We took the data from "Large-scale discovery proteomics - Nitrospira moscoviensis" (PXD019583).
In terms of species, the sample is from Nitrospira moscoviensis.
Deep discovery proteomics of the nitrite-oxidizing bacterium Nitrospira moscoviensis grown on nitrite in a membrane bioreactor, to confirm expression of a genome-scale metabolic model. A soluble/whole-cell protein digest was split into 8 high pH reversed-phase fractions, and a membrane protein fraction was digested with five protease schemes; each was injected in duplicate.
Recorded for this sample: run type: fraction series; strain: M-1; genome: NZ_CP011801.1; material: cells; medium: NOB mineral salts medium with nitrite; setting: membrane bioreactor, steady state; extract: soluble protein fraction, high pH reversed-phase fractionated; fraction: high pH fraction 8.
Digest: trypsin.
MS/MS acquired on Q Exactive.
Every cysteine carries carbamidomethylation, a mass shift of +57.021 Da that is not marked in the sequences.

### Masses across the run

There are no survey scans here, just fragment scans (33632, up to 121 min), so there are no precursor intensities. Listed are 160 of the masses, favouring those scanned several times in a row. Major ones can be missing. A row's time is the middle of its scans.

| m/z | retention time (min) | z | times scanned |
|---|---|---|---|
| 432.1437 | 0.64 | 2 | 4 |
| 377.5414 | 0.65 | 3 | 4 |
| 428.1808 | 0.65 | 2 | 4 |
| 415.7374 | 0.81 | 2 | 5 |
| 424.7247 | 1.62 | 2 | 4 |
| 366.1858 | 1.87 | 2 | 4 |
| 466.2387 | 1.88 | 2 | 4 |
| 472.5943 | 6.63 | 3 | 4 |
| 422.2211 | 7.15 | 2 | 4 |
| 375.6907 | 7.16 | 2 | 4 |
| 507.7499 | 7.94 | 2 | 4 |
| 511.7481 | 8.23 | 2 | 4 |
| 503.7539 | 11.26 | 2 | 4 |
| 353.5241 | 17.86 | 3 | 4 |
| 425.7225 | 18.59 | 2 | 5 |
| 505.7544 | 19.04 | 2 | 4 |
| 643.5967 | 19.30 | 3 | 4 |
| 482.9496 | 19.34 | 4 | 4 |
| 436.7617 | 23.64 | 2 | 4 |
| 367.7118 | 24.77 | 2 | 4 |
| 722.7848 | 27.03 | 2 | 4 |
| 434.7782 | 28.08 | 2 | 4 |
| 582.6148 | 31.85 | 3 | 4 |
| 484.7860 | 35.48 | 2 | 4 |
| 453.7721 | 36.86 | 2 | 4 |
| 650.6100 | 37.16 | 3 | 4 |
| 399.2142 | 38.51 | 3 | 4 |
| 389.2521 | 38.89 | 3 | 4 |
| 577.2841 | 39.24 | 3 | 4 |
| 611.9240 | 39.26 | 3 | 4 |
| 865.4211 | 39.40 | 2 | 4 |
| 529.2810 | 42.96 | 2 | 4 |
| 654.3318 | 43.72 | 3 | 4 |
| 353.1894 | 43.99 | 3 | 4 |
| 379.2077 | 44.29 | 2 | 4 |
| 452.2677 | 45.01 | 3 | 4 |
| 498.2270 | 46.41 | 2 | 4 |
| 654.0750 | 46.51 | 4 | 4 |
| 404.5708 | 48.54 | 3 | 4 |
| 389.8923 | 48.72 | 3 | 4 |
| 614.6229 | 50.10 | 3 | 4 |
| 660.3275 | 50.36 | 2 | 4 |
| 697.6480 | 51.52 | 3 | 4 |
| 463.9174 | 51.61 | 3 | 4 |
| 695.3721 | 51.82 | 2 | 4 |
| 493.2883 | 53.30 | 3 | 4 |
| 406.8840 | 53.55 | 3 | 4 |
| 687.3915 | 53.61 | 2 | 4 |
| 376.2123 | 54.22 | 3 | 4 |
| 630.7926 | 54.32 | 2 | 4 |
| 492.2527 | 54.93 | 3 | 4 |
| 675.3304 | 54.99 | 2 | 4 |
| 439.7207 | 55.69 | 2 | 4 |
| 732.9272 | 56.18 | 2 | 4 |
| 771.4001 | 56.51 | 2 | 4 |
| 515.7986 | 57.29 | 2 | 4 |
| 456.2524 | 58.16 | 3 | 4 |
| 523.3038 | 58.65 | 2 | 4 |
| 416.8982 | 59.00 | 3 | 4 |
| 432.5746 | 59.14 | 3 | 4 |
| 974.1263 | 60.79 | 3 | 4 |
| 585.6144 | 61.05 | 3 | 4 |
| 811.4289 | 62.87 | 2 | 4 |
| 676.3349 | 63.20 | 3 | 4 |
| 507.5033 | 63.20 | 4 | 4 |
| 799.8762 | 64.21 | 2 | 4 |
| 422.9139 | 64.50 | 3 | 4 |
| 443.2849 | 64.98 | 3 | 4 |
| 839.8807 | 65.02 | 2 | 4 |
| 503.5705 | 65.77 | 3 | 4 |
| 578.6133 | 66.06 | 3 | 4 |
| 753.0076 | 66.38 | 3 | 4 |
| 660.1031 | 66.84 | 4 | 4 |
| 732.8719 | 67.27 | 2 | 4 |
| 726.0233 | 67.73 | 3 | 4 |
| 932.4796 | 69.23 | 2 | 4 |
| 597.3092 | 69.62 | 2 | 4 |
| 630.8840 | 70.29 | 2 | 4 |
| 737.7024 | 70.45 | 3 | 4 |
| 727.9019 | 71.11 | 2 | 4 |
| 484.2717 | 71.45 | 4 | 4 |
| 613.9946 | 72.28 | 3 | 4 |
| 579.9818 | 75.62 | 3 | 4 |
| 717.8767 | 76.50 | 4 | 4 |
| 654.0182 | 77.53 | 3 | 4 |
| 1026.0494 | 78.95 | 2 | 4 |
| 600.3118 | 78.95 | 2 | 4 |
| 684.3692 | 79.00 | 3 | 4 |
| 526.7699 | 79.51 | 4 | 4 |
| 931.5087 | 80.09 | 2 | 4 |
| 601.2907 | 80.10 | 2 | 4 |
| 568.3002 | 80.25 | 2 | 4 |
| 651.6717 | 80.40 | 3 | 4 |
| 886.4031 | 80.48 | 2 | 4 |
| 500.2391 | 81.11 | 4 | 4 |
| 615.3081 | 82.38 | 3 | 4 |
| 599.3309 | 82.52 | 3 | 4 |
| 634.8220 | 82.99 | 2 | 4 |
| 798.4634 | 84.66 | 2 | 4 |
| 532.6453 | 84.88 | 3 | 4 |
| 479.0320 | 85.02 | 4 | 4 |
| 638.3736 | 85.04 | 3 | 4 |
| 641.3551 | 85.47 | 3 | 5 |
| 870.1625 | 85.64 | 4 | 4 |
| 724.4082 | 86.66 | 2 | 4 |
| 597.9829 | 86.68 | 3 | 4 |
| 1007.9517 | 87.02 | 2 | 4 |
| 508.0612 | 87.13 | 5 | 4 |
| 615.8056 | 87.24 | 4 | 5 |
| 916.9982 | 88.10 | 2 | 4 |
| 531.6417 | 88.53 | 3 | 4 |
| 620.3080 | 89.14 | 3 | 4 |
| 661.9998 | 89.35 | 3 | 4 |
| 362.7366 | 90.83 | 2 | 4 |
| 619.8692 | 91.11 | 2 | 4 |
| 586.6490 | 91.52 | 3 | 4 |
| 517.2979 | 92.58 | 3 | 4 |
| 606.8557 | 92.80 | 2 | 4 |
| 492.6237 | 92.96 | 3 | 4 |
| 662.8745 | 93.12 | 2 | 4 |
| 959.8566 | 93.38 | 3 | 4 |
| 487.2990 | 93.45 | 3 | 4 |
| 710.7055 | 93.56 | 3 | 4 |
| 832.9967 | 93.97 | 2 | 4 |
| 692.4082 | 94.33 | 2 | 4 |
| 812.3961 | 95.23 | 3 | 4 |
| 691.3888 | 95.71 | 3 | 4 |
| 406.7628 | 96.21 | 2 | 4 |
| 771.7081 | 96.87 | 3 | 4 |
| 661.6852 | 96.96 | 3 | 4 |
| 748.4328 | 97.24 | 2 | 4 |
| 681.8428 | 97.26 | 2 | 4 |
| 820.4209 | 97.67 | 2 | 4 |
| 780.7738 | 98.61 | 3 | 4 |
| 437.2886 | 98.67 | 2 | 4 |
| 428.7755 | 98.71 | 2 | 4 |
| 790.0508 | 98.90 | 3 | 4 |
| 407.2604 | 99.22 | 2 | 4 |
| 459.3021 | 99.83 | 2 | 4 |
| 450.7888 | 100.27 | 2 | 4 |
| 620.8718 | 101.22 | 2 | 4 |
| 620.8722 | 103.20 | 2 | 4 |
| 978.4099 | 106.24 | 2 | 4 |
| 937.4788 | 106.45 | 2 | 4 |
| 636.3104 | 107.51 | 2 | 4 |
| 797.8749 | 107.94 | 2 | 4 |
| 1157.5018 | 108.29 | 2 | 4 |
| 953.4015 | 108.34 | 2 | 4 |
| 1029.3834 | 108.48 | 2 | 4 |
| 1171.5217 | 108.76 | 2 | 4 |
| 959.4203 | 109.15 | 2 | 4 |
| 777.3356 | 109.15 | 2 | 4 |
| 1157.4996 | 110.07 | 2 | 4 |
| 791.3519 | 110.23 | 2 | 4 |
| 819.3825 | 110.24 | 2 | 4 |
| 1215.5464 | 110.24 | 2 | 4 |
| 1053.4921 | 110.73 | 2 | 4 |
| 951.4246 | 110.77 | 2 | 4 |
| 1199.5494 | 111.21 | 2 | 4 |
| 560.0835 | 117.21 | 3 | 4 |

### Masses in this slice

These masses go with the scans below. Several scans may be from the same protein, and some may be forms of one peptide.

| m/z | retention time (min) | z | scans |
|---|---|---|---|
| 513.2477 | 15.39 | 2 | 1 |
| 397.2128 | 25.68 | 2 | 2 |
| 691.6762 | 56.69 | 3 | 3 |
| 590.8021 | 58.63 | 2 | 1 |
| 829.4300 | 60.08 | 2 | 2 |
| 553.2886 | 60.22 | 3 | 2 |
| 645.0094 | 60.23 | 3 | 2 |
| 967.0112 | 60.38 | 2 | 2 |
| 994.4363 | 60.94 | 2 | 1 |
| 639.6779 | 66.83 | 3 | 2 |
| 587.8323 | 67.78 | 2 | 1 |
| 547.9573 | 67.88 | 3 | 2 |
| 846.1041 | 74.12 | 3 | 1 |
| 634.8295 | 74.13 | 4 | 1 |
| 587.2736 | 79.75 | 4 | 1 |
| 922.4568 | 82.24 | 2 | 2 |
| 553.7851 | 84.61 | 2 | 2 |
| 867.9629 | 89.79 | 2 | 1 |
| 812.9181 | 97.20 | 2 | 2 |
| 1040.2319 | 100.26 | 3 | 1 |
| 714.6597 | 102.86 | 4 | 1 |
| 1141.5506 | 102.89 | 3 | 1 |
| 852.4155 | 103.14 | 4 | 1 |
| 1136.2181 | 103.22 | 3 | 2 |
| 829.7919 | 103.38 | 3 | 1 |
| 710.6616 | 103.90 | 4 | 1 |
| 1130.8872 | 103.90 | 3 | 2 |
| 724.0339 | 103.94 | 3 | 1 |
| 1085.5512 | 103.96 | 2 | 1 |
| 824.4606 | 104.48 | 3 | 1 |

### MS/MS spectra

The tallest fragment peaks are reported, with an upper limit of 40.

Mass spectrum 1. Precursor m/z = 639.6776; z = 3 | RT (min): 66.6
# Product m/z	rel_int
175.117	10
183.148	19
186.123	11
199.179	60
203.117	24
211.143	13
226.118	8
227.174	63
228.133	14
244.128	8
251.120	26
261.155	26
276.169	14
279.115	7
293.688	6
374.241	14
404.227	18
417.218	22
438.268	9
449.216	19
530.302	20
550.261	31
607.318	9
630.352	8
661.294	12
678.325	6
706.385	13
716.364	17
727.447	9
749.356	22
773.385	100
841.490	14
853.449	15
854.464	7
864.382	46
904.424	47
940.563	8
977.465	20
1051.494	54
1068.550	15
Assigned peaks: 261.16: y2, 449.22: y4, 550.26: y5, 678.33: y6, 749.36: y7, 864.38: y8, 977.47: y9, 276.17: b2, 404.23: b3, 727.45: b6, 841.49: b7, 940.56: b8, 244.13: y2-NH3, 661.29: y6-NH3, 438.27: internal PILN
Candidate peptides: {"FKQPILNVLDAQTGMNK": "99%"}
Protein: Putative monohem cytochrome c (NITMOv2_3641, A0A0K2GGE8)

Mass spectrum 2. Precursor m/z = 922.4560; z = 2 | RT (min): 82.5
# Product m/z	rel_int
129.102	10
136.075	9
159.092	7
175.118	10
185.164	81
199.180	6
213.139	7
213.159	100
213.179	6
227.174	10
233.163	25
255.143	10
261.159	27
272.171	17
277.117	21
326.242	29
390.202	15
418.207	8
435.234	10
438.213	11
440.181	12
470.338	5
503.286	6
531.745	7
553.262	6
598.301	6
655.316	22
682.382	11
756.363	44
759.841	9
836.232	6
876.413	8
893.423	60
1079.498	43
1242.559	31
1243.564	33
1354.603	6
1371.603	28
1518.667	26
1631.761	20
Assigned peaks: 175.12: y1, 272.17: y2, 435.23: y3, 598.30: y4, 655.32: y5, 756.36: y6, 893.42: y7, 1079.50: y8, 1242.56: y9, 1371.60: y10, 1518.67: y11, 759.84: y11^2, 1631.76: y12, 213.16: b2, 326.24: b3, 255.14: y2-NH3, 418.21: y3-NH3, 438.21: y7-H2O^2, 531.75: y8-NH3^2, 185.16: a2, 199.18: internal IL-CO, 227.17: internal IL, 233.16: internal LF-CO, 261.16: internal LF, 277.12: internal FE, 390.20: internal LFE, 440.18: internal FEY, 503.29: internal ILFE, 553.26: internal LFEY, 136.08: Y immonium, 159.09: W immonium, 1243.56: y9 M+1
Candidate peptides: {"VILFEYWHTGYYPR": "99%"}
Protein: Putative monohem cytochrome c (NITMOv2_3641, A0A0K2GGE8)

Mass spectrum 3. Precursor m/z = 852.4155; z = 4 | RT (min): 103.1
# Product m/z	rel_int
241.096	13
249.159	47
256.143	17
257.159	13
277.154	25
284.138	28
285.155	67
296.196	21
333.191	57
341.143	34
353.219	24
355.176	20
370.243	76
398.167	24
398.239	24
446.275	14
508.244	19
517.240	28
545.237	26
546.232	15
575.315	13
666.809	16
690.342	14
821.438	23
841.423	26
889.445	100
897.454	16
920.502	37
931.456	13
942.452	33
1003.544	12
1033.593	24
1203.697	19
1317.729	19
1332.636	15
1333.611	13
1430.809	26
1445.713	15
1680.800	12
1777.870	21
Assigned peaks: 333.19: y2, 446.28: y3, 575.32: y4, 690.34: y5, 1003.54: y8, 1777.87: y14, 889.45: y14^2, 285.16: b4, 398.24: b5, 257.16: a4, 370.24: a5, 341.14: internal PNE, 355.18: internal PWA, 398.17: internal PNEG, 545.24: internal PNEGF
Candidate peptides: {"GGIGLPNEGFPWASVM[Oxidation]PPWEQHLTVDEIWK": "90%"}
Protein: Putative monohem cytochrome c (NITMOv2_3641, A0A0K2GGE8)

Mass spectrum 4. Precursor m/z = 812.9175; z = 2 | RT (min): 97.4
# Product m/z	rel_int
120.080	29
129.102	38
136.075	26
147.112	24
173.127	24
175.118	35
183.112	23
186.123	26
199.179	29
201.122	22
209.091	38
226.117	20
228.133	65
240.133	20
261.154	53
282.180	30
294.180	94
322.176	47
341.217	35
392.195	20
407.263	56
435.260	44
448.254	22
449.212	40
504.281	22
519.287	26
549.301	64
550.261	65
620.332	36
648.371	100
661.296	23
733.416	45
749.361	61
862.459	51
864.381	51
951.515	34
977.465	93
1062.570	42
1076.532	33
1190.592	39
Compared with scan 1, this peptide measures about 292.19 Da lighter. The peaks in common include that scan's y2, y4, y5, y7, y8 and y9. Moved by the same mass: that scan's b6 to 435.26 (b4 here), b7 to 549.30 (b5 here), b8 to 648.37 (b6 here).
Assigned peaks: 147.11: y1, 261.15: y2, 392.20: y3, 449.21: y4, 550.26: y5, 749.36: y7, 864.38: y8, 977.47: y9, 1076.53: y10, 1190.59: y11, 209.09: b2, 322.18: b3, 435.26: b4, 549.30: b5, 648.37: b6, 129.10: y1-H2O, 661.30: y6-NH3, 294.18: a3, 407.26: a4, 228.13: internal LN, 341.22: internal ILN
Candidate peptides: {"[Gln->pyro-Glu]-QPILNVLDAQTGMNK": "99%"}
Protein: Putative monohem cytochrome c (NITMOv2_3641, A0A0K2GGE8)

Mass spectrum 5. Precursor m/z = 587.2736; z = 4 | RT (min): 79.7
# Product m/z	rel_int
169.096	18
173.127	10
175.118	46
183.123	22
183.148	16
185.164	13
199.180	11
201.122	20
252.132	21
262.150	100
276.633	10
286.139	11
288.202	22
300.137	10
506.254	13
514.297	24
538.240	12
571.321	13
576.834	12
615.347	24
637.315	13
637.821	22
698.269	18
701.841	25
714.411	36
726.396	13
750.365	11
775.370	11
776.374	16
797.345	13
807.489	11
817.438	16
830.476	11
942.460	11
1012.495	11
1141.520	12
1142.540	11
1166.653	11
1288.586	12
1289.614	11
Assigned peaks: 175.12: y1, 262.15: y2, 506.25: y8^2, 637.32: y10^2, 701.84: y11^2, 775.37: y12^2, 538.24: b5, 698.27: b6, 797.35: b7, 300.14: internal PAM
Candidate peptides: {"THPAMCVFEYVYFARPDSR": "90%"}
Protein: Amidophosphoribosyltransferase (purF, A0A0K2GAX0)

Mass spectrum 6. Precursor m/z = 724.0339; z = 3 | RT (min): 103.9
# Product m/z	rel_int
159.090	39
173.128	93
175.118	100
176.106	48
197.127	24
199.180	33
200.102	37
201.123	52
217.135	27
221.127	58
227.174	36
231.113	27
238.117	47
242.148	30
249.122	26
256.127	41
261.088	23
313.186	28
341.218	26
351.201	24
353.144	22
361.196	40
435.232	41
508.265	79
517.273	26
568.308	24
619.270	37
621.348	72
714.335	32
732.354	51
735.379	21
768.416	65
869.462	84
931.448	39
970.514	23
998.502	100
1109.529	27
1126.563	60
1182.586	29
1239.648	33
Assigned peaks: 175.12: y1, 361.20: y2, 508.27: y3, 621.35: y4, 768.42: y5, 869.46: y6, 435.23: y6^2, 998.50: y7, 1126.56: y8, 1239.65: y9, 249.12: b2, 619.27: b6, 732.35: b7, 931.45: b9, 1109.53: y8-NH3, 231.11: b2-H2O, 221.13: a2, 200.10: internal AQ, 238.12: internal PGT-H2O, 242.15: internal QL, 256.13: internal PGT, 313.19: internal IAQ, 568.31: internal PGTIAQ, 159.09: W immonium
Candidate peptides: {"FTDPGTIAQLQETFIFWR": "99%"}
Protein: Putative monohem cytochrome c (NITMOv2_3641, A0A0K2GGE8)

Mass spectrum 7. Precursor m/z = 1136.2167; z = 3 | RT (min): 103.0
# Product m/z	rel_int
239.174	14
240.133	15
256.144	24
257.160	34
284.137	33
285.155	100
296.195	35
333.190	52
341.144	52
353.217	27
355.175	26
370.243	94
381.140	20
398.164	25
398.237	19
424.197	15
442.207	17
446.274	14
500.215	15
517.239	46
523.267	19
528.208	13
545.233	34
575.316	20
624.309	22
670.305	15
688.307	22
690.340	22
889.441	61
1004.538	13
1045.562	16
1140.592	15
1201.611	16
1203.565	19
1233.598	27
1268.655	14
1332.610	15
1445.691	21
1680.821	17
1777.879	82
The same neutral mass as scan 3, at another charge and at about the same time. Recurring here: scan 3's b4, b5, y2, y3, y4, y5, y14 and y14^2.
Assigned peaks: 333.19: y2, 446.27: y3, 575.32: y4, 690.34: y5, 1140.59: y9, 1268.66: y10, 1680.82: y13, 1777.88: y14, 889.44: y14^2, 285.16: b4, 398.24: b5, 257.16: a4, 370.24: a5, 341.14: internal PNE, 355.18: internal PWA, 398.16: internal PNEG, 442.21: internal PWAS, 545.23: internal PNEGF, 688.31: internal PWASVM[Oxidation]
Candidate peptides: {"GGIGLPNEGFPWASVM[Oxidation]PPWEQHLTVDEIWK": "90%"}
Protein: Putative monohem cytochrome c (NITMOv2_3641, A0A0K2GGE8)

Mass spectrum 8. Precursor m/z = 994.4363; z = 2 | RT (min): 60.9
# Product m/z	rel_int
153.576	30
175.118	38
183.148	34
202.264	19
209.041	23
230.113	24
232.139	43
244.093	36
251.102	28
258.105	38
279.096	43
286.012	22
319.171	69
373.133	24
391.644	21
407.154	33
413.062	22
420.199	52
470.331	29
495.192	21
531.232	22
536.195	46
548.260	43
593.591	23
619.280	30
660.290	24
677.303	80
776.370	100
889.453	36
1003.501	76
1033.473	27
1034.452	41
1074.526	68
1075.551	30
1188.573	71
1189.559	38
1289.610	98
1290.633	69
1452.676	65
Assigned peaks: 175.12: y1, 232.14: y2, 420.20: y4, 548.26: y5, 677.30: y6, 776.37: y7, 889.45: y8, 1003.50: y9, 1074.53: y10, 1188.57: y11, 1289.61: y12, 1452.68: y13, 279.10: b2, 407.15: b3, 536.20: b4, 531.23: y5-NH3, 251.10: a2, 230.11: internal QE-CO, 244.09: internal DQ, 258.11: internal QE, 373.13: internal DQE
Candidate peptides: {"YDQEYTNANIVEQGMGR": "99%"}
Protein: Putative monohem cytochrome c (NITMOv2_3641, A0A0K2GGE8)

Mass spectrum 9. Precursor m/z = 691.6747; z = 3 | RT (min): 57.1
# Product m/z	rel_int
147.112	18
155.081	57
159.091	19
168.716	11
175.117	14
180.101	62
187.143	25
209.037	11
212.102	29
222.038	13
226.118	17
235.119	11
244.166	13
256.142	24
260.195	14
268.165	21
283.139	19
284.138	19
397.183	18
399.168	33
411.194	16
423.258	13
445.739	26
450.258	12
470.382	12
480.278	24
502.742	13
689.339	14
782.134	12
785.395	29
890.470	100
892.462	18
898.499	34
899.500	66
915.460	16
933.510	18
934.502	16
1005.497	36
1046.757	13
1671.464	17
Assigned peaks: 147.11: y1, 260.20: y2, 423.26: y3, 480.28: y4, 890.47: y8, 445.74: y8^2, 1005.50: y9, 785.40: b7, 283.14: internal PNA, 397.18: internal PNAN, 399.17: internal PWD, 411.19: internal PNAQ, 159.09: W immonium
Candidate peptides: {"LM[Oxidation]KPNANPWDPNAQGYLK": "90%"}
Protein: Putative monohem cytochrome c (NITMOv2_3641, A0A0K2GGE8)

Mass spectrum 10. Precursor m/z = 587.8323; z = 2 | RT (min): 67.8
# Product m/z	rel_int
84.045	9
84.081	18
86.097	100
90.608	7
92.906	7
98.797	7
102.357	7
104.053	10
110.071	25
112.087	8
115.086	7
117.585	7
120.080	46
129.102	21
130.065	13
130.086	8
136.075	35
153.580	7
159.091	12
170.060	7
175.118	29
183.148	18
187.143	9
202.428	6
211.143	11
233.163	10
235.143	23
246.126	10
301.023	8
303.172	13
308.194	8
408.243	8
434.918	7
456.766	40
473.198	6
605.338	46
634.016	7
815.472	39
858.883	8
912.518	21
Assigned peaks: 175.12: y1, 605.34: y5, 303.17: y5^2, 815.47: y7, 408.24: y7^2, 912.52: y8, 456.77: y8^2, 235.14: a2, 183.15: internal PI-CO, 211.14: internal PI, 308.19: internal PPI, 86.10: L/I immonium, 112.09: R-NH3 immonium, 120.08: F immonium, 136.08: Y immonium
Candidate peptides: {"VYPPIPFSVR": "90%"}
Protein: Putative monohem cytochrome c (NITMOv2_3641, A0A0K2GGE8)

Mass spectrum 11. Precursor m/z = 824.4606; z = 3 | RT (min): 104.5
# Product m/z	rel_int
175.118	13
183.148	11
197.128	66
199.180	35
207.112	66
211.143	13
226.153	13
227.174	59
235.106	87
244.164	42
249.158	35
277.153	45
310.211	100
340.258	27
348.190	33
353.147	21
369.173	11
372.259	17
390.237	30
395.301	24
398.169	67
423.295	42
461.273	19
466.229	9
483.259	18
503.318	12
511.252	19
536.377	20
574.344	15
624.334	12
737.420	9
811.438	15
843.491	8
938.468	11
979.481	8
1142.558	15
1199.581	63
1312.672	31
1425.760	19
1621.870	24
Assigned peaks: 244.16: y2, 372.26: y3, 938.47: y8, 1142.56: y10, 1199.58: y11, 1312.67: y12, 1425.76: y13, 1621.87: y15, 811.44: y15^2, 235.11: b2, 398.17: b3, 511.25: b4, 624.33: b5, 737.42: b6, 226.15: y2-H2O, 207.11: a2, 483.26: a4, 183.15: internal LP-CO, 197.13: internal PV, 199.18: internal LI-CO, 211.14: internal LP, 227.17: internal LI, 249.16: internal YL-CO, 277.15: internal YL, 310.21: internal LPV, 340.26: internal LIL, 348.19: internal AYL, 390.24: internal YLI, 423.30: internal LLPV, 461.27: internal AYLI, 503.32: internal YLIL
Candidate peptides: {"YAYLILLPVLIGGFSYNAMKPK": "99%"}
Protein: Putative monohem cytochrome c (NITMOv2_3641, A0A0K2GGE8)

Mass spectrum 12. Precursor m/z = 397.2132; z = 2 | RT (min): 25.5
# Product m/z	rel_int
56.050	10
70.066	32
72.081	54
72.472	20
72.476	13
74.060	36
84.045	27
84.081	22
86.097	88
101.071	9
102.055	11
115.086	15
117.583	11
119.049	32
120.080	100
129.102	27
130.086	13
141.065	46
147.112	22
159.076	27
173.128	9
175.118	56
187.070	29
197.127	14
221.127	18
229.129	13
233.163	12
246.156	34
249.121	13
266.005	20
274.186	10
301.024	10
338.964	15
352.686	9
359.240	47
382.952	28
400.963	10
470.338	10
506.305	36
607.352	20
Assigned peaks: 175.12: y1, 246.16: y2, 359.24: y3, 506.31: y4, 607.35: y5, 187.07: b2, 229.13: y2-NH3, 352.69: y6-H2O^2, 159.08: a2, 221.13: internal TF-CO, 249.12: internal TF, 74.06: T immonium, 86.10: L/I immonium, 120.08: F immonium
Candidate peptides: {"ADTFLAR": "99%"}
Protein: Amidophosphoribosyltransferase (purF, A0A0K2GAX0)

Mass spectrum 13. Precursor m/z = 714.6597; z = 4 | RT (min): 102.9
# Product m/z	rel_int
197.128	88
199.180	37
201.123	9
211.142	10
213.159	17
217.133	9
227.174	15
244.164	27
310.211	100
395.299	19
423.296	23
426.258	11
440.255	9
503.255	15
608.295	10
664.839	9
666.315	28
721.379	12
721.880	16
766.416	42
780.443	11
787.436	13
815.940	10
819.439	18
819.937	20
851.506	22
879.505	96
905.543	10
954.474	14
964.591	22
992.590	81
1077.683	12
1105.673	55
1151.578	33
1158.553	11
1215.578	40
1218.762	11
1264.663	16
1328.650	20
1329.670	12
Assigned peaks: 244.16: y2, 954.47: y8, 1158.55: y10, 1215.58: y11, 608.30: y11^2, 1328.65: y12, 664.84: y12^2, 721.38: y13^2, 819.44: y15^2, 213.16: b2, 766.42: b6, 879.51: b7, 440.26: b7^2, 992.59: b8, 1105.67: b9, 1218.76: b10, 1151.58: y11-CH4SO, 1264.66: y12-CH4SO, 787.44: y15-CH4SO^2, 851.51: a7, 964.59: a8, 1077.68: a9, 197.13: internal PV, 199.18: internal LI-CO, 211.14: internal LP, 227.17: internal LI, 310.21: internal LPV, 423.30: internal LLPV, 721.88: y13^2 M+1, 819.94: y15^2 M+1
Candidate peptides: {"VLRYAYLILLPVLIGGFSYNAM[Oxidation]KPK": "99%"}
Protein: Putative monohem cytochrome c (NITMOv2_3641, A0A0K2GGE8)

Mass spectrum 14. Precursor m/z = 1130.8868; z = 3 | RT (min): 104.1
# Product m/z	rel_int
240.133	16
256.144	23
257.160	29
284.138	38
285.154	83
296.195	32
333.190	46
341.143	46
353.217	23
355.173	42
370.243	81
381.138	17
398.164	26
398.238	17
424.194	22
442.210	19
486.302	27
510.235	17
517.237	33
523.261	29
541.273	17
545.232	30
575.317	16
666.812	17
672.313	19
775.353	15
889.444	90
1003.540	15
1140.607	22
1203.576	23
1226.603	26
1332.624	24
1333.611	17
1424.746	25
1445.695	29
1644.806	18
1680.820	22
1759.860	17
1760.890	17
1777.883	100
Relative to scan 7, the neutral mass is about 15.99 Da lighter. Recurring here: that scan's b4, b5, y2, y4, y9, y13, y14 and y14^2.
Assigned peaks: 333.19: y2, 575.32: y4, 1003.54: y8, 1140.61: y9, 1680.82: y13, 1777.88: y14, 889.44: y14^2, 285.15: b4, 398.24: b5, 1759.86: y14-H2O, 257.16: a4, 370.24: a5, 341.14: internal PNE, 355.17: internal PWA, 398.16: internal PNEG, 442.21: internal PWAS, 510.24: internal PPWE, 541.27: internal PWASV, 545.23: internal PNEGF, 672.31: internal PWASVM, 775.35: internal PPWEQH
Candidate peptides: {"GGIGLPNEGFPWASVMPPWEQHLTVDEIWK": "90%"}
Protein: Putative monohem cytochrome c (NITMOv2_3641, A0A0K2GGE8)

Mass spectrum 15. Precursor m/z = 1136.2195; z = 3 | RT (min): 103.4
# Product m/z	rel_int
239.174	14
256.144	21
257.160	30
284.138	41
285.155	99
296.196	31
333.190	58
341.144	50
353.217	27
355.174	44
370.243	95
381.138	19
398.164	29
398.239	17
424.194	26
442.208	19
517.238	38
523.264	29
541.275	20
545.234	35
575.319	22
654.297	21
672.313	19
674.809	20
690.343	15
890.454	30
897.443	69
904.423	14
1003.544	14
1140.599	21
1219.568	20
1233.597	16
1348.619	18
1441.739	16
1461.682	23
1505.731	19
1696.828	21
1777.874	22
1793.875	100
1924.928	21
The same neutral mass as scan 3, in a different charge state and at about the same time. A modification may sit on another residue here, which would move the fragments between the two sites. Shared peaks include scan 3's b4, b5, y2, y4, y5 and y8.
Assigned peaks: 333.19: y2, 575.32: y4, 690.34: y5, 890.45: y7, 1003.54: y8, 1140.60: y9, 1696.83: y13, 1793.88: y14, 897.44: y14^2, 1924.93: y15, 285.16: b4, 398.24: b5, 257.16: a4, 370.24: a5, 341.14: internal PNE, 355.17: internal PWA, 398.16: internal PNEG, 442.21: internal PWAS, 541.28: internal PWASV, 545.23: internal PNEGF, 672.31: internal PWASVM
Candidate peptides: {"GGIGLPNEGFPWASVMPPW[Oxidation]EQHLTVDEIWK": "70%", "GGIGLPNEGFPWASVMPP[Oxidation]WEQHLTVDEIWK": "15%", "another sequence or form": "15%"}
Protein: Putative monohem cytochrome c (NITMOv2_3641, A0A0K2GGE8)

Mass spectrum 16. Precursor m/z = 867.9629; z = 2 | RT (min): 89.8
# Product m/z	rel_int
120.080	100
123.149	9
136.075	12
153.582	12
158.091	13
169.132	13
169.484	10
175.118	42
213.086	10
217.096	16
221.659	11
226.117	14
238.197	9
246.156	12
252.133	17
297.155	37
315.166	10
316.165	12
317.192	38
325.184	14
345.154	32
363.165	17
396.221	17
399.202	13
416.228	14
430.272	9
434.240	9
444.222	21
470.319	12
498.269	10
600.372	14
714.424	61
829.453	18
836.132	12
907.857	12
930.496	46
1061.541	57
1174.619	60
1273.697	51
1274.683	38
Assigned peaks: 175.12: y1, 246.16: y2, 317.19: y3, 430.27: y4, 600.37: y6, 714.42: y7, 829.45: y8, 930.50: y9, 1061.54: y10, 1174.62: y11, 1273.70: y12, 363.17: b4, 158.09: y1-NH3, 345.15: b4-H2O, 444.22: b5-H2O, 120.08: F immonium
Candidate peptides: {"GAFSVVLMTDNGLIAAR": "99%"}
Protein: Amidophosphoribosyltransferase (purF, A0A0K2GAX0)

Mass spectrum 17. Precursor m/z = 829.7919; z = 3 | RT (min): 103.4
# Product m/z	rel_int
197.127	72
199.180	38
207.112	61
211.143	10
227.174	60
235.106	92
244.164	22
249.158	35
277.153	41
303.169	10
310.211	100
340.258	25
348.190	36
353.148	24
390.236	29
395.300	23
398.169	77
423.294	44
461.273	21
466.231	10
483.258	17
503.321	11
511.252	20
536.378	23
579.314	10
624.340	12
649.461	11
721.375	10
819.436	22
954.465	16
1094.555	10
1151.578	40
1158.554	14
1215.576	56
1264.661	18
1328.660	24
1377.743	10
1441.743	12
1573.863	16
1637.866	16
Compared with scan 11, the neutral mass is about 15.99 Da heavier. The peaks in common include scan 11's b2, b3, b4, b5 and y2. Moved by the same mass: that scan's y8 to 954.47, y10 to 1158.55, y11 to 1215.58, y12 to 1328.66, y13 to 1441.74.
Assigned peaks: 244.16: y2, 954.47: y8, 1158.55: y10, 1215.58: y11, 1328.66: y12, 1441.74: y13, 721.38: y13^2, 1637.87: y15, 819.44: y15^2, 235.11: b2, 398.17: b3, 511.25: b4, 624.34: b5, 1094.56: y10-CH4SO, 1151.58: y11-CH4SO, 1264.66: y12-CH4SO, 1377.74: y13-CH4SO, 1573.86: y15-CH4SO, 207.11: a2, 483.26: a4, 310.21: internal LPV, 340.26: internal LIL, 348.19: internal AYL, 390.24: internal YLI, 423.29: internal LLPV, 461.27: internal AYLI, 503.32: internal YLIL
Candidate peptides: {"YAYLILLPVLIGGFSYNAM[Oxidation]KPK": "99%"}
Protein: Putative monohem cytochrome c (NITMOv2_3641, A0A0K2GGE8)

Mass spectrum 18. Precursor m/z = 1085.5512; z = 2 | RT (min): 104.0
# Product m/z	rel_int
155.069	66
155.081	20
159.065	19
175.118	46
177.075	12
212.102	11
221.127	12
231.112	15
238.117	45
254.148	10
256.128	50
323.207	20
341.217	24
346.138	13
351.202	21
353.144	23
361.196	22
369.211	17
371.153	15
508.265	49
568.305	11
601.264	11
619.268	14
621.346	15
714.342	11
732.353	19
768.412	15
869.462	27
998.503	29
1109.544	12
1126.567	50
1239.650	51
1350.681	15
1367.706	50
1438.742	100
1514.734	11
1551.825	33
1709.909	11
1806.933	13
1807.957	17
The same neutral mass as scan 6, in a different charge state and at about the same time. Shared peaks include that scan's y2, y3, y4, y5, y6, y7, y8 and y9.
Assigned peaks: 175.12: y1, 361.20: y2, 508.27: y3, 621.35: y4, 768.41: y5, 869.46: y6, 998.50: y7, 1126.57: y8, 1239.65: y9, 1367.71: y10, 1438.74: y11, 1551.83: y12, 1709.91: y14, 1806.93: y15, 619.27: b6, 732.35: b7, 1109.54: y8-NH3, 1350.68: y10-NH3, 231.11: b2-H2O, 346.14: b3-H2O, 601.26: b6-H2O, 714.34: b7-H2O, 221.13: a2, 155.08: internal PG, 238.12: internal PGT-H2O, 256.13: internal PGT, 369.21: internal PGTI, 371.15: internal TDPG, 568.31: internal PGTIAQ
Candidate peptides: {"FTDPGTIAQLQETFIFWR": "99%"}
Protein: Putative monohem cytochrome c (NITMOv2_3641, A0A0K2GGE8)

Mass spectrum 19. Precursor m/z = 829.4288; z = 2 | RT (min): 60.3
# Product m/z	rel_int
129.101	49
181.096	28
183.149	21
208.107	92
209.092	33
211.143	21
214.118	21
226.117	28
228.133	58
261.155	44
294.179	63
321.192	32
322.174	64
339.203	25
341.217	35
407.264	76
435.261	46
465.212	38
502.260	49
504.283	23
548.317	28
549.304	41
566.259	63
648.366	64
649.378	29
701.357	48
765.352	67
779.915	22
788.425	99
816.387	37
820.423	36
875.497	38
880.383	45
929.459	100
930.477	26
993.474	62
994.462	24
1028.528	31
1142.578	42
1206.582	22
Assigned peaks: 261.16: y2, 465.21: y4, 566.26: y5, 765.35: y7, 880.38: y8, 993.47: y9, 1206.58: y11, 226.12: b2, 339.20: b3, 129.10: y1-H2O, 502.26: y5-CH4SO, 701.36: y7-CH4SO, 816.39: y8-CH4SO, 1142.58: y11-CH4SO, 208.11: b2-H2O, 209.09: b2-NH3, 321.19: b3-H2O, 322.17: b3-NH3, 435.26: b4-NH3, 548.32: b5-H2O, 549.30: b5-NH3, 648.37: b6-NH3, 875.50: b8-H2O, 820.42: parent-H2O^2, 183.15: internal PI-CO, 211.14: internal PI, 214.12: internal NV, 228.13: internal LN, 341.22: internal ILN
Candidate peptides: {"QPILNVLDAQTGM[Oxidation]NK": "99%"}
Protein: Putative monohem cytochrome c (NITMOv2_3641, A0A0K2GGE8)

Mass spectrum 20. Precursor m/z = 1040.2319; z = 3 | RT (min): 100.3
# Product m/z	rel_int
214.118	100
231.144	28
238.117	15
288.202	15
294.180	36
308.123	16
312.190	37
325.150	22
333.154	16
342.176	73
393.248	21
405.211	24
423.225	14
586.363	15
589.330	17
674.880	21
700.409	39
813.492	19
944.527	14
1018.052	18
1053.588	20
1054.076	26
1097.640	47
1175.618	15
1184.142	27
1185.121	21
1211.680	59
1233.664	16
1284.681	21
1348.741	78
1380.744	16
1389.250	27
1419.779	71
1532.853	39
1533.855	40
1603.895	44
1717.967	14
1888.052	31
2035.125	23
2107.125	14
Assigned peaks: 288.20: y2, 586.36: y5, 700.41: y6, 813.49: y7, 1097.64: y10, 1211.68: y11, 1348.74: y12, 674.88: y12^2, 1419.78: y13, 1532.85: y14, 1603.90: y15, 1888.05: y18, 944.53: y18^2, 2035.13: y19, 1018.05: y19^2, 1053.59: y20^2, 1184.14: y22^2, 1233.66: y23^2, 1389.25: y26^2, 214.12: b2, 342.18: b3, 1175.62: y22-NH3^2, 1380.74: y26-NH3^2, 325.15: b3-NH3, 294.18: internal PLT-H2O, 312.19: internal PLT, 333.15: internal NFA, 1533.86: y14 M+1
Candidate peptides: {"NVQPLTVNFAFGNLALAHNGNLINAQVLR": "99%"}
Protein: Amidophosphoribosyltransferase (purF, A0A0K2GAX0)

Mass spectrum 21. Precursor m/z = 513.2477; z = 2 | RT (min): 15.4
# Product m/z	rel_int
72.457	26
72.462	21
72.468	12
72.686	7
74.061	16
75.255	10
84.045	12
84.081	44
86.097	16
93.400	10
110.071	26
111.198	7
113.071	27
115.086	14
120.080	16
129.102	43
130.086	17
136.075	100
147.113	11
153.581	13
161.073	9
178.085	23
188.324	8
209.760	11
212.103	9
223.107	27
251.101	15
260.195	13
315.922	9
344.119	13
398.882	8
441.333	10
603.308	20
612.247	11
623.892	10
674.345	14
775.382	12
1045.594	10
Assigned peaks: 147.11: y1, 260.20: y2, 603.31: y6, 674.35: y7, 775.38: y8, 251.10: b2, 129.10: y1-H2O, 130.09: y1-NH3, 223.11: a2, 344.12: internal GGND, 74.06: T immonium, 84.08: K-NH3 immonium, 86.10: L/I immonium, 136.08: Y immonium
Candidate peptides: {"YSTAGGNDLK": "99%"}
Protein: Amidophosphoribosyltransferase (purF, A0A0K2GAX0)

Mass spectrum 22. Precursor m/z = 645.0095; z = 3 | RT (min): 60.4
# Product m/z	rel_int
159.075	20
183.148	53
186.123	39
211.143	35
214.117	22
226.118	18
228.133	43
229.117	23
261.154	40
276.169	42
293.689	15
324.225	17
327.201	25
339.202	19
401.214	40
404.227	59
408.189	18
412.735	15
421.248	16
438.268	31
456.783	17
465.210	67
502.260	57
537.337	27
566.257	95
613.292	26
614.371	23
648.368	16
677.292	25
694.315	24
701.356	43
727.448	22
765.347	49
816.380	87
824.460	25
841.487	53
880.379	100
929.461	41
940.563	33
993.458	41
Against scan 1, the neutral mass is about 16.00 Da heavier. Recurring here: scan 1's b2, b3, b6, b7, b8 and y2. Moved by the same mass: scan 1's y4 to 465.21, y5 to 566.26, y6 to 694.32, y7 to 765.35, y8 to 880.38.
Assigned peaks: 261.15: y2, 408.19: y3, 465.21: y4, 566.26: y5, 694.32: y6, 765.35: y7, 880.38: y8, 993.46: y9, 276.17: b2, 404.23: b3, 727.45: b6, 841.49: b7, 421.25: b7^2, 940.56: b8, 401.21: y4-CH4SO, 502.26: y5-CH4SO, 677.29: y6-NH3, 701.36: y7-CH4SO, 816.38: y8-CH4SO, 929.46: y9-CH4SO, 824.46: b7-NH3, 412.74: b7-NH3^2, 159.08: internal TG, 183.15: internal PI-CO, 186.12: internal NV-CO, 211.14: internal PI, 214.12: internal NV, 226.12: internal QP, 228.13: internal LN, 229.12: internal LD, 324.23: internal PIL, 327.20: internal LNV, 339.20: internal QPI, 438.27: internal PILN, 537.34: internal PILNV
Candidate peptides: {"FKQPILNVLDAQTGM[Oxidation]NK": "99%"}
Protein: Putative monohem cytochrome c (NITMOv2_3641, A0A0K2GGE8)

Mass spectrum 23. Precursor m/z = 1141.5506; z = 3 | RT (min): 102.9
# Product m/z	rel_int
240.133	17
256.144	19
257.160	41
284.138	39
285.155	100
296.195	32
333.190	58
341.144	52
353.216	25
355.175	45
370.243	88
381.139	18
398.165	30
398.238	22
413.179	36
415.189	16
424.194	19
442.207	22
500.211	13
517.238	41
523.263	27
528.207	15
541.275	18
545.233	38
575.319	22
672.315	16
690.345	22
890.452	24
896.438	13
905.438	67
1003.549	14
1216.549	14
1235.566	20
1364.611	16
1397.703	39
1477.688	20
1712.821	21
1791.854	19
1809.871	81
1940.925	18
Assigned peaks: 333.19: y2, 575.32: y4, 690.35: y5, 890.45: y7, 1003.55: y8, 1397.70: y11, 1712.82: y13, 1809.87: y14, 905.44: y14^2, 1940.93: y15, 285.16: b4, 398.24: b5, 1791.85: y14-H2O, 896.44: y14-H2O^2, 257.16: a4, 370.24: a5, 256.14: internal PW-CO, 284.14: internal PW, 341.14: internal PNE, 355.18: internal PWA, 398.17: internal PNEG, 413.18: internal PPW[Dioxidation], 442.21: internal PWAS, 541.28: internal PWASV, 545.23: internal PNEGF, 672.32: internal PWASVM
Candidate peptides: {"GGIGLPNEGFPWASVMPPW[Dioxidation]EQHLTVDEIWK": "40%", "another sequence or form": "60%"}
Protein: Putative monohem cytochrome c (NITMOv2_3641, A0A0K2GGE8), if the peptide is right

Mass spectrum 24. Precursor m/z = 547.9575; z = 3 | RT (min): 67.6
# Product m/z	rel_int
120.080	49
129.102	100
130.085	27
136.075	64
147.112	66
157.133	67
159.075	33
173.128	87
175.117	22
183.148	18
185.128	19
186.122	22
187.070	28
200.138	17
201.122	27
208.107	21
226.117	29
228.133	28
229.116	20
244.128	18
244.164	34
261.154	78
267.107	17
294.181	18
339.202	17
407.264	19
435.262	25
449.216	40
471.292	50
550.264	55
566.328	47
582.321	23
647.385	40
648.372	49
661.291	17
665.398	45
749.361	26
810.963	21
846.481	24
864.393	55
Compared with scan 19, the neutral mass is about 15.99 Da lighter. Shared peaks include scan 19's b2, b3 and y2. Shifted by that mass: scan 19's y4 to 449.22, y5 to 550.26, y7 to 749.36, y8 to 864.39.
Assigned peaks: 147.11: y1, 261.15: y2, 449.22: y4, 550.26: y5, 749.36: y7, 864.39: y8, 226.12: b2, 339.20: b3, 566.33: b5, 665.40: b6, 129.10: y1-H2O, 130.09: y1-NH3, 244.13: y2-NH3, 661.29: y6-NH3, 208.11: b2-H2O, 435.26: b4-NH3, 647.39: b6-H2O, 648.37: b6-NH3, 159.08: internal TG, 187.07: internal DA, 200.14: internal LN-CO, 201.12: internal LD-CO, 228.13: internal LN, 229.12: internal LD
Candidate peptides: {"QPILNVLDAQTGMNK": "99%"}
Protein: Putative monohem cytochrome c (NITMOv2_3641, A0A0K2GGE8)

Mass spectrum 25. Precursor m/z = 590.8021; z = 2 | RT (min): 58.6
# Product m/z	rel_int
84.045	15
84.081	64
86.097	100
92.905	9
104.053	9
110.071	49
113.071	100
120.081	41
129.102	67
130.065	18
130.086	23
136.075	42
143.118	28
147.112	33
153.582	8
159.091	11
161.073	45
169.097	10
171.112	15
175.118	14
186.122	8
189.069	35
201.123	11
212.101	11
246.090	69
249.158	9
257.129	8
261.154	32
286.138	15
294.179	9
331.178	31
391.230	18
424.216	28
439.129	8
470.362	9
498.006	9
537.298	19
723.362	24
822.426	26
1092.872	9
Assigned peaks: 147.11: y1, 261.15: y2, 424.22: y3, 537.30: y4, 723.36: y6, 822.43: y7, 189.07: b2, 246.09: b3, 129.10: y1-H2O, 130.09: y1-NH3, 161.07: a2, 143.12: internal GL-CO, 171.11: internal GL, 286.14: internal VAD, 84.08: K-NH3 immonium, 86.10: L/I immonium, 104.05: M immonium, 136.08: Y immonium
Candidate peptides: {"GMGLVADIYNK": "99%"}
Protein: Amidophosphoribosyltransferase (purF, A0A0K2GAX0)

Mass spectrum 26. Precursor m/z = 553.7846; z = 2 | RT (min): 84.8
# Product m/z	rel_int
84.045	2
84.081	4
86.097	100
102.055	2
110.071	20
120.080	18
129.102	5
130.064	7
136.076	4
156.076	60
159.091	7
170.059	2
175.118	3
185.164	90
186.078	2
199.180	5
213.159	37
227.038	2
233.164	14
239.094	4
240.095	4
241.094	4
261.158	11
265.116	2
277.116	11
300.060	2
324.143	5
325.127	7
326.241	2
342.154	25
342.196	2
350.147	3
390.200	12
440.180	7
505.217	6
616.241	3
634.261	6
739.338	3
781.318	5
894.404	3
Relative to scan 2, this peptide measures about 737.34 Da lighter. The peaks in common include that scan's b2 and b3. Shifted by that mass: scan 2's y7 to 156.08 (y1 here), y8 to 342.15 (y2 here), y9 to 505.22 (y3 here), y10 to 634.26 (y4 here), y11 to 781.32 (y5 here).
Assigned peaks: 156.08: y1, 342.15: y2, 505.22: y3, 634.26: y4, 781.32: y5, 894.40: y6, 213.16: b2, 326.24: b3, 324.14: y2-H2O, 616.24: y4-H2O, 185.16: a2, 233.16: internal LF-CO, 261.16: internal LF, 277.12: internal FE, 350.15: internal YW, 390.20: internal LFE, 440.18: internal FEY, 84.05: E-H2O immonium, 86.10: L/I immonium, 102.06: E immonium, 110.07: H immonium, 120.08: F immonium, 136.08: Y immonium, 159.09: W immonium
Candidate peptides: {"VILFEYWH": "99%"}
Protein: Putative monohem cytochrome c (NITMOv2_3641, A0A0K2GGE8)

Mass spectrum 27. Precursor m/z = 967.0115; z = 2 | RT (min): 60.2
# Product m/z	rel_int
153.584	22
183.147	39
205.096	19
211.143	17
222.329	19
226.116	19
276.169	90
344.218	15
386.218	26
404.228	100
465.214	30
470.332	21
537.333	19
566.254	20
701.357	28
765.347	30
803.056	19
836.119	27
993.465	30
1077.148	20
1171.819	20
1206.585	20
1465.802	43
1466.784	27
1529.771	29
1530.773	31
The same neutral mass as scan 22, at another charge and at about the same time. Shared peaks include scan 22's b2, b3, y4, y5, y7 and y9.
Assigned peaks: 465.21: y4, 566.25: y5, 765.35: y7, 993.47: y9, 1206.59: y11, 1529.77: y14, 276.17: b2, 404.23: b3, 701.36: y7-CH4SO, 1465.80: y14-CH4SO, 386.22: b3-H2O, 183.15: internal PI-CO, 211.14: internal PI, 226.12: internal QP, 1530.77: y14 M+1
Candidate peptides: {"FKQPILNVLDAQTGM[Oxidation]NK": "90%"}
Protein: Putative monohem cytochrome c (NITMOv2_3641, A0A0K2GGE8)

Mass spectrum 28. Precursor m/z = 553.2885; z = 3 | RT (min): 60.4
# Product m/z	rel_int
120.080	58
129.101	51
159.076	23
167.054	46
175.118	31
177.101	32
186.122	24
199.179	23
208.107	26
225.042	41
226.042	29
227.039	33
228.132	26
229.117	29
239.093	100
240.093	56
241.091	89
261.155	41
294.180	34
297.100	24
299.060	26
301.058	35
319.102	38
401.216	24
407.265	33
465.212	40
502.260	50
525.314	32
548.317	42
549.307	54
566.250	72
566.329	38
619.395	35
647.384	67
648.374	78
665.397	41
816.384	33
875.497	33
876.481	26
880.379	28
The same neutral mass as scan 19, at another charge and at about the same time. The peaks in common include that scan's y2, y4 and y8.
Assigned peaks: 261.16: y2, 465.21: y4, 880.38: y8, 566.33: b5, 665.40: b6, 129.10: y1-H2O, 401.22: y4-CH4SO, 502.26: y5-CH4SO, 816.38: y8-CH4SO, 208.11: b2-H2O, 548.32: b5-H2O, 549.31: b5-NH3, 647.38: b6-H2O, 648.37: b6-NH3, 875.50: b8-H2O, 876.48: b8-NH3
Candidate peptides: {"QPILNVLDAQTGM[Oxidation]NK": "90%"}
Protein: Putative monohem cytochrome c (NITMOv2_3641, A0A0K2GGE8)

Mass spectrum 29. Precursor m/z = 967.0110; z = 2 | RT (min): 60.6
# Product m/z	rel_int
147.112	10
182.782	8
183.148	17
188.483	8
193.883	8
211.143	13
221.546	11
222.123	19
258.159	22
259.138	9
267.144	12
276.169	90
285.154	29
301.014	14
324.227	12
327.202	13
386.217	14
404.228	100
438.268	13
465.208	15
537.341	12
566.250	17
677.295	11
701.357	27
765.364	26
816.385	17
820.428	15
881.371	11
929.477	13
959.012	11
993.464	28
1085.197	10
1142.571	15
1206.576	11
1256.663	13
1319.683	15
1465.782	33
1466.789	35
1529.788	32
Same neutral mass as scan 22, at another charge and at about the same time. Recurring here: that scan's b2, b3, y4, y5, y7 and y9.
Assigned peaks: 147.11: y1, 465.21: y4, 566.25: y5, 765.36: y7, 993.46: y9, 1206.58: y11, 1529.79: y14, 276.17: b2, 404.23: b3, 677.30: y6-NH3, 701.36: y7-CH4SO, 816.39: y8-CH4SO, 1142.57: y11-CH4SO, 820.43: y15-H2O^2, 258.16: b2-H2O, 386.22: b3-H2O, 183.15: internal PI-CO, 211.14: internal PI, 324.23: internal PIL, 327.20: internal LNV, 438.27: internal PILN, 537.34: internal PILNV
Candidate peptides: {"FKQPILNVLDAQTGM[Oxidation]NK": "99%"}
Protein: Putative monohem cytochrome c (NITMOv2_3641, A0A0K2GGE8)

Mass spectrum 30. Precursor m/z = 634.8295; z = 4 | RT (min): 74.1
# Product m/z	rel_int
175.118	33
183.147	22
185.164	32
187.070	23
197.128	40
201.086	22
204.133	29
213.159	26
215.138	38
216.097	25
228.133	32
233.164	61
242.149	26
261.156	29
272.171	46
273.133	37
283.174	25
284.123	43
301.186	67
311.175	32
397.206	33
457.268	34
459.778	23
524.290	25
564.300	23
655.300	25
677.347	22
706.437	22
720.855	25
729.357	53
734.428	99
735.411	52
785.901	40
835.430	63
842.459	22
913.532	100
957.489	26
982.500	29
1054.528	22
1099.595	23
Assigned peaks: 842.46: y7, 957.49: y8, 564.30: y10^2, 729.36: y13^2, 785.90: y14^2, 835.43: y15^2, 655.30: b6, 215.14: a2, 284.12: internal EPG, 397.21: internal IEPG
Candidate peptides: {"EIEPGELVVISDQGLDSHRPFAK": "90%"}
Protein: Amidophosphoribosyltransferase (purF, A0A0K2GAX0)

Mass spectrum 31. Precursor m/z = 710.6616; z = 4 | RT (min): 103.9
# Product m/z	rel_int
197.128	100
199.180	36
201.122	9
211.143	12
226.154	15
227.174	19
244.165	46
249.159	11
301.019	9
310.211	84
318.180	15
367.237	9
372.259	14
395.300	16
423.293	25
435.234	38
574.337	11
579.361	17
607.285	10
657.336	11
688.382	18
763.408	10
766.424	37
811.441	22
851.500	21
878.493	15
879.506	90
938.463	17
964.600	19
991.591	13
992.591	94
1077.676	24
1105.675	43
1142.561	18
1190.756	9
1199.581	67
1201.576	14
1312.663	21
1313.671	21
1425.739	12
Compared with scan 13, the neutral mass is about 15.99 Da lighter. The peaks in common include that scan's b6, b7, b8, b9 and y2. Moved by the same mass, divided by the ion's charge: that scan's y8 to 938.46, y10 to 1142.56, y11 to 1199.58, y12 to 1312.66, y15^2 to 811.44.
Assigned peaks: 244.17: y2, 372.26: y3, 574.34: y5, 688.38: y6, 938.46: y8, 1142.56: y10, 1199.58: y11, 1312.66: y12, 1425.74: y13, 811.44: y15^2, 766.42: b6, 879.51: b7, 992.59: b8, 1105.68: b9, 226.15: y2-H2O, 964.60: a8, 1077.68: a9, 197.13: internal PV, 199.18: internal LI-CO, 211.14: internal LP, 227.17: internal LI, 310.21: internal LPV, 423.29: internal LLPV, 1313.67: y12 M+1
Candidate peptides: {"VLRYAYLILLPVLIGGFSYNAMKPK": "99%"}
Protein: Putative monohem cytochrome c (NITMOv2_3641, A0A0K2GGE8)

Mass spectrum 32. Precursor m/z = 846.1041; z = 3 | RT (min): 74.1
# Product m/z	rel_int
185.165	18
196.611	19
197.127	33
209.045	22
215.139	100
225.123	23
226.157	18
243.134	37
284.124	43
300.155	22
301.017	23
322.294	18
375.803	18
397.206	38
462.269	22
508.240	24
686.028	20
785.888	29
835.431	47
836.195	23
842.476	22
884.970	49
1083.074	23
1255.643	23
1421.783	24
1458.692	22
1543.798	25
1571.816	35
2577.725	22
Same neutral mass as scan 30, at another charge and at about the same time. Recurring here: that scan's y7, y14^2 and y15^2.
Assigned peaks: 462.27: y4, 842.48: y7, 1255.64: y11, 785.89: y14^2, 835.43: y15^2, 884.97: y16^2, 1083.07: y20^2, 243.13: b2, 225.12: b2-H2O, 508.24: b5-H2O, 215.14: a2, 284.12: internal EPG, 300.16: internal GEL, 397.21: internal IEPG
Candidate peptides: {"EIEPGELVVISDQGLDSHRPFAK": "90%"}
Protein: Amidophosphoribosyltransferase (purF, A0A0K2GAX0)

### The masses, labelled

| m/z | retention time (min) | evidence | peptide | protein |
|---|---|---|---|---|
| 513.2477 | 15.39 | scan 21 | YSTAGGNDLK | purF |
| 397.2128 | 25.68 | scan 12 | ADTFLAR | purF |
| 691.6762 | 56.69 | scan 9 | LM[Oxidation]KPNANPWDPNAQGYLK | Putative monohem cytochrome c (A0A0K2GGE8) |
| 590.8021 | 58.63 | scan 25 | GMGLVADIYNK | purF |
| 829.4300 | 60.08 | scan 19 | QPILNVLDAQTGM[Oxidation]NK | Putative monohem cytochrome c (A0A0K2GGE8) |
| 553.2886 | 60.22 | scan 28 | QPILNVLDAQTGM[Oxidation]NK | Putative monohem cytochrome c (A0A0K2GGE8) |
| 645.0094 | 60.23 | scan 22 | FKQPILNVLDAQTGM[Oxidation]NK | Putative monohem cytochrome c (A0A0K2GGE8) |
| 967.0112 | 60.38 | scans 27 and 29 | FKQPILNVLDAQTGM[Oxidation]NK | Putative monohem cytochrome c (A0A0K2GGE8) |
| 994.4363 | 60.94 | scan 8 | YDQEYTNANIVEQGMGR | Putative monohem cytochrome c (A0A0K2GGE8) |
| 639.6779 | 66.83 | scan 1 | FKQPILNVLDAQTGMNK | Putative monohem cytochrome c (A0A0K2GGE8) |
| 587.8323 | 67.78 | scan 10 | VYPPIPFSVR | Putative monohem cytochrome c (A0A0K2GGE8) |
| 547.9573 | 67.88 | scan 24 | QPILNVLDAQTGMNK | Putative monohem cytochrome c (A0A0K2GGE8) |
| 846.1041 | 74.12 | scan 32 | EIEPGELVVISDQGLDSHRPFAK | purF |
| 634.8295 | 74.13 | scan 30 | EIEPGELVVISDQGLDSHRPFAK | purF |
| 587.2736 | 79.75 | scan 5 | THPAMCVFEYVYFARPDSR | purF |
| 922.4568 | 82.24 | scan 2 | VILFEYWHTGYYPR | Putative monohem cytochrome c (A0A0K2GGE8) |
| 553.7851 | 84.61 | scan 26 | VILFEYWH | Putative monohem cytochrome c (A0A0K2GGE8) |
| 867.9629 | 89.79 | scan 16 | GAFSVVLMTDNGLIAAR | purF |
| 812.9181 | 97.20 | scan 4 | [Gln->pyro-Glu]-QPILNVLDAQTGMNK | Putative monohem cytochrome c (A0A0K2GGE8) |
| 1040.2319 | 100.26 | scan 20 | NVQPLTVNFAFGNLALAHNGNLINAQVLR | purF |
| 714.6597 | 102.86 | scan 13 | VLRYAYLILLPVLIGGFSYNAM[Oxidation]KPK | Putative monohem cytochrome c (A0A0K2GGE8) |
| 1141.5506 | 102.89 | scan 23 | GGIGLPNEGFPWASVMPPW[Dioxidation]EQHLTVDEIWK (only a guess) | Putative monohem cytochrome c (A0A0K2GGE8), if the peptide is right |
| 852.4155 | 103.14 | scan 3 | GGIGLPNEGFPWASVM[Oxidation]PPWEQHLTVDEIWK | Putative monohem cytochrome c (A0A0K2GGE8) |
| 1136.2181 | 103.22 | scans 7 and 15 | GGIGLPNEGFPWASVM[Oxidation]PPWEQHLTVDEIWK | Putative monohem cytochrome c (A0A0K2GGE8) |
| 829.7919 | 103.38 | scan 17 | YAYLILLPVLIGGFSYNAM[Oxidation]KPK | Putative monohem cytochrome c (A0A0K2GGE8) |
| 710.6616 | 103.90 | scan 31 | VLRYAYLILLPVLIGGFSYNAMKPK | Putative monohem cytochrome c (A0A0K2GGE8) |
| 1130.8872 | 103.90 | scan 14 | GGIGLPNEGFPWASVMPPWEQHLTVDEIWK | Putative monohem cytochrome c (A0A0K2GGE8) |
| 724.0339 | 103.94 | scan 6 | FTDPGTIAQLQETFIFWR | Putative monohem cytochrome c (A0A0K2GGE8) |
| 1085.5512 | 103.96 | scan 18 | FTDPGTIAQLQETFIFWR | Putative monohem cytochrome c (A0A0K2GGE8) |
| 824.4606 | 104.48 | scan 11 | YAYLILLPVLIGGFSYNAMKPK | Putative monohem cytochrome c (A0A0K2GGE8) |

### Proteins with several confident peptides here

- Scans 1, 2, 3, 4, 6, 7, 8, 9, 10, 11, 13, 14, 15, 17, 18, 19, 22, 24, 26, 27, 28, 29 and 31: 11 peptides of Putative monohem cytochrome c (NITMOv2_3641, A0A0K2GGE8). These scans cover residues 89-98, 123-164, 206-240, 278-295 and 299-342 of its 345 residues. Scan 23 may belong here too.
- Scans 5, 12, 16, 20, 21, 25, 30 and 32: 7 peptides of Amidophosphoribosyltransferase (purF, A0A0K2GAX0). These scans cover residues 62-72, 89-127, 155-161, 171-187 and 223-264 of its 476 residues.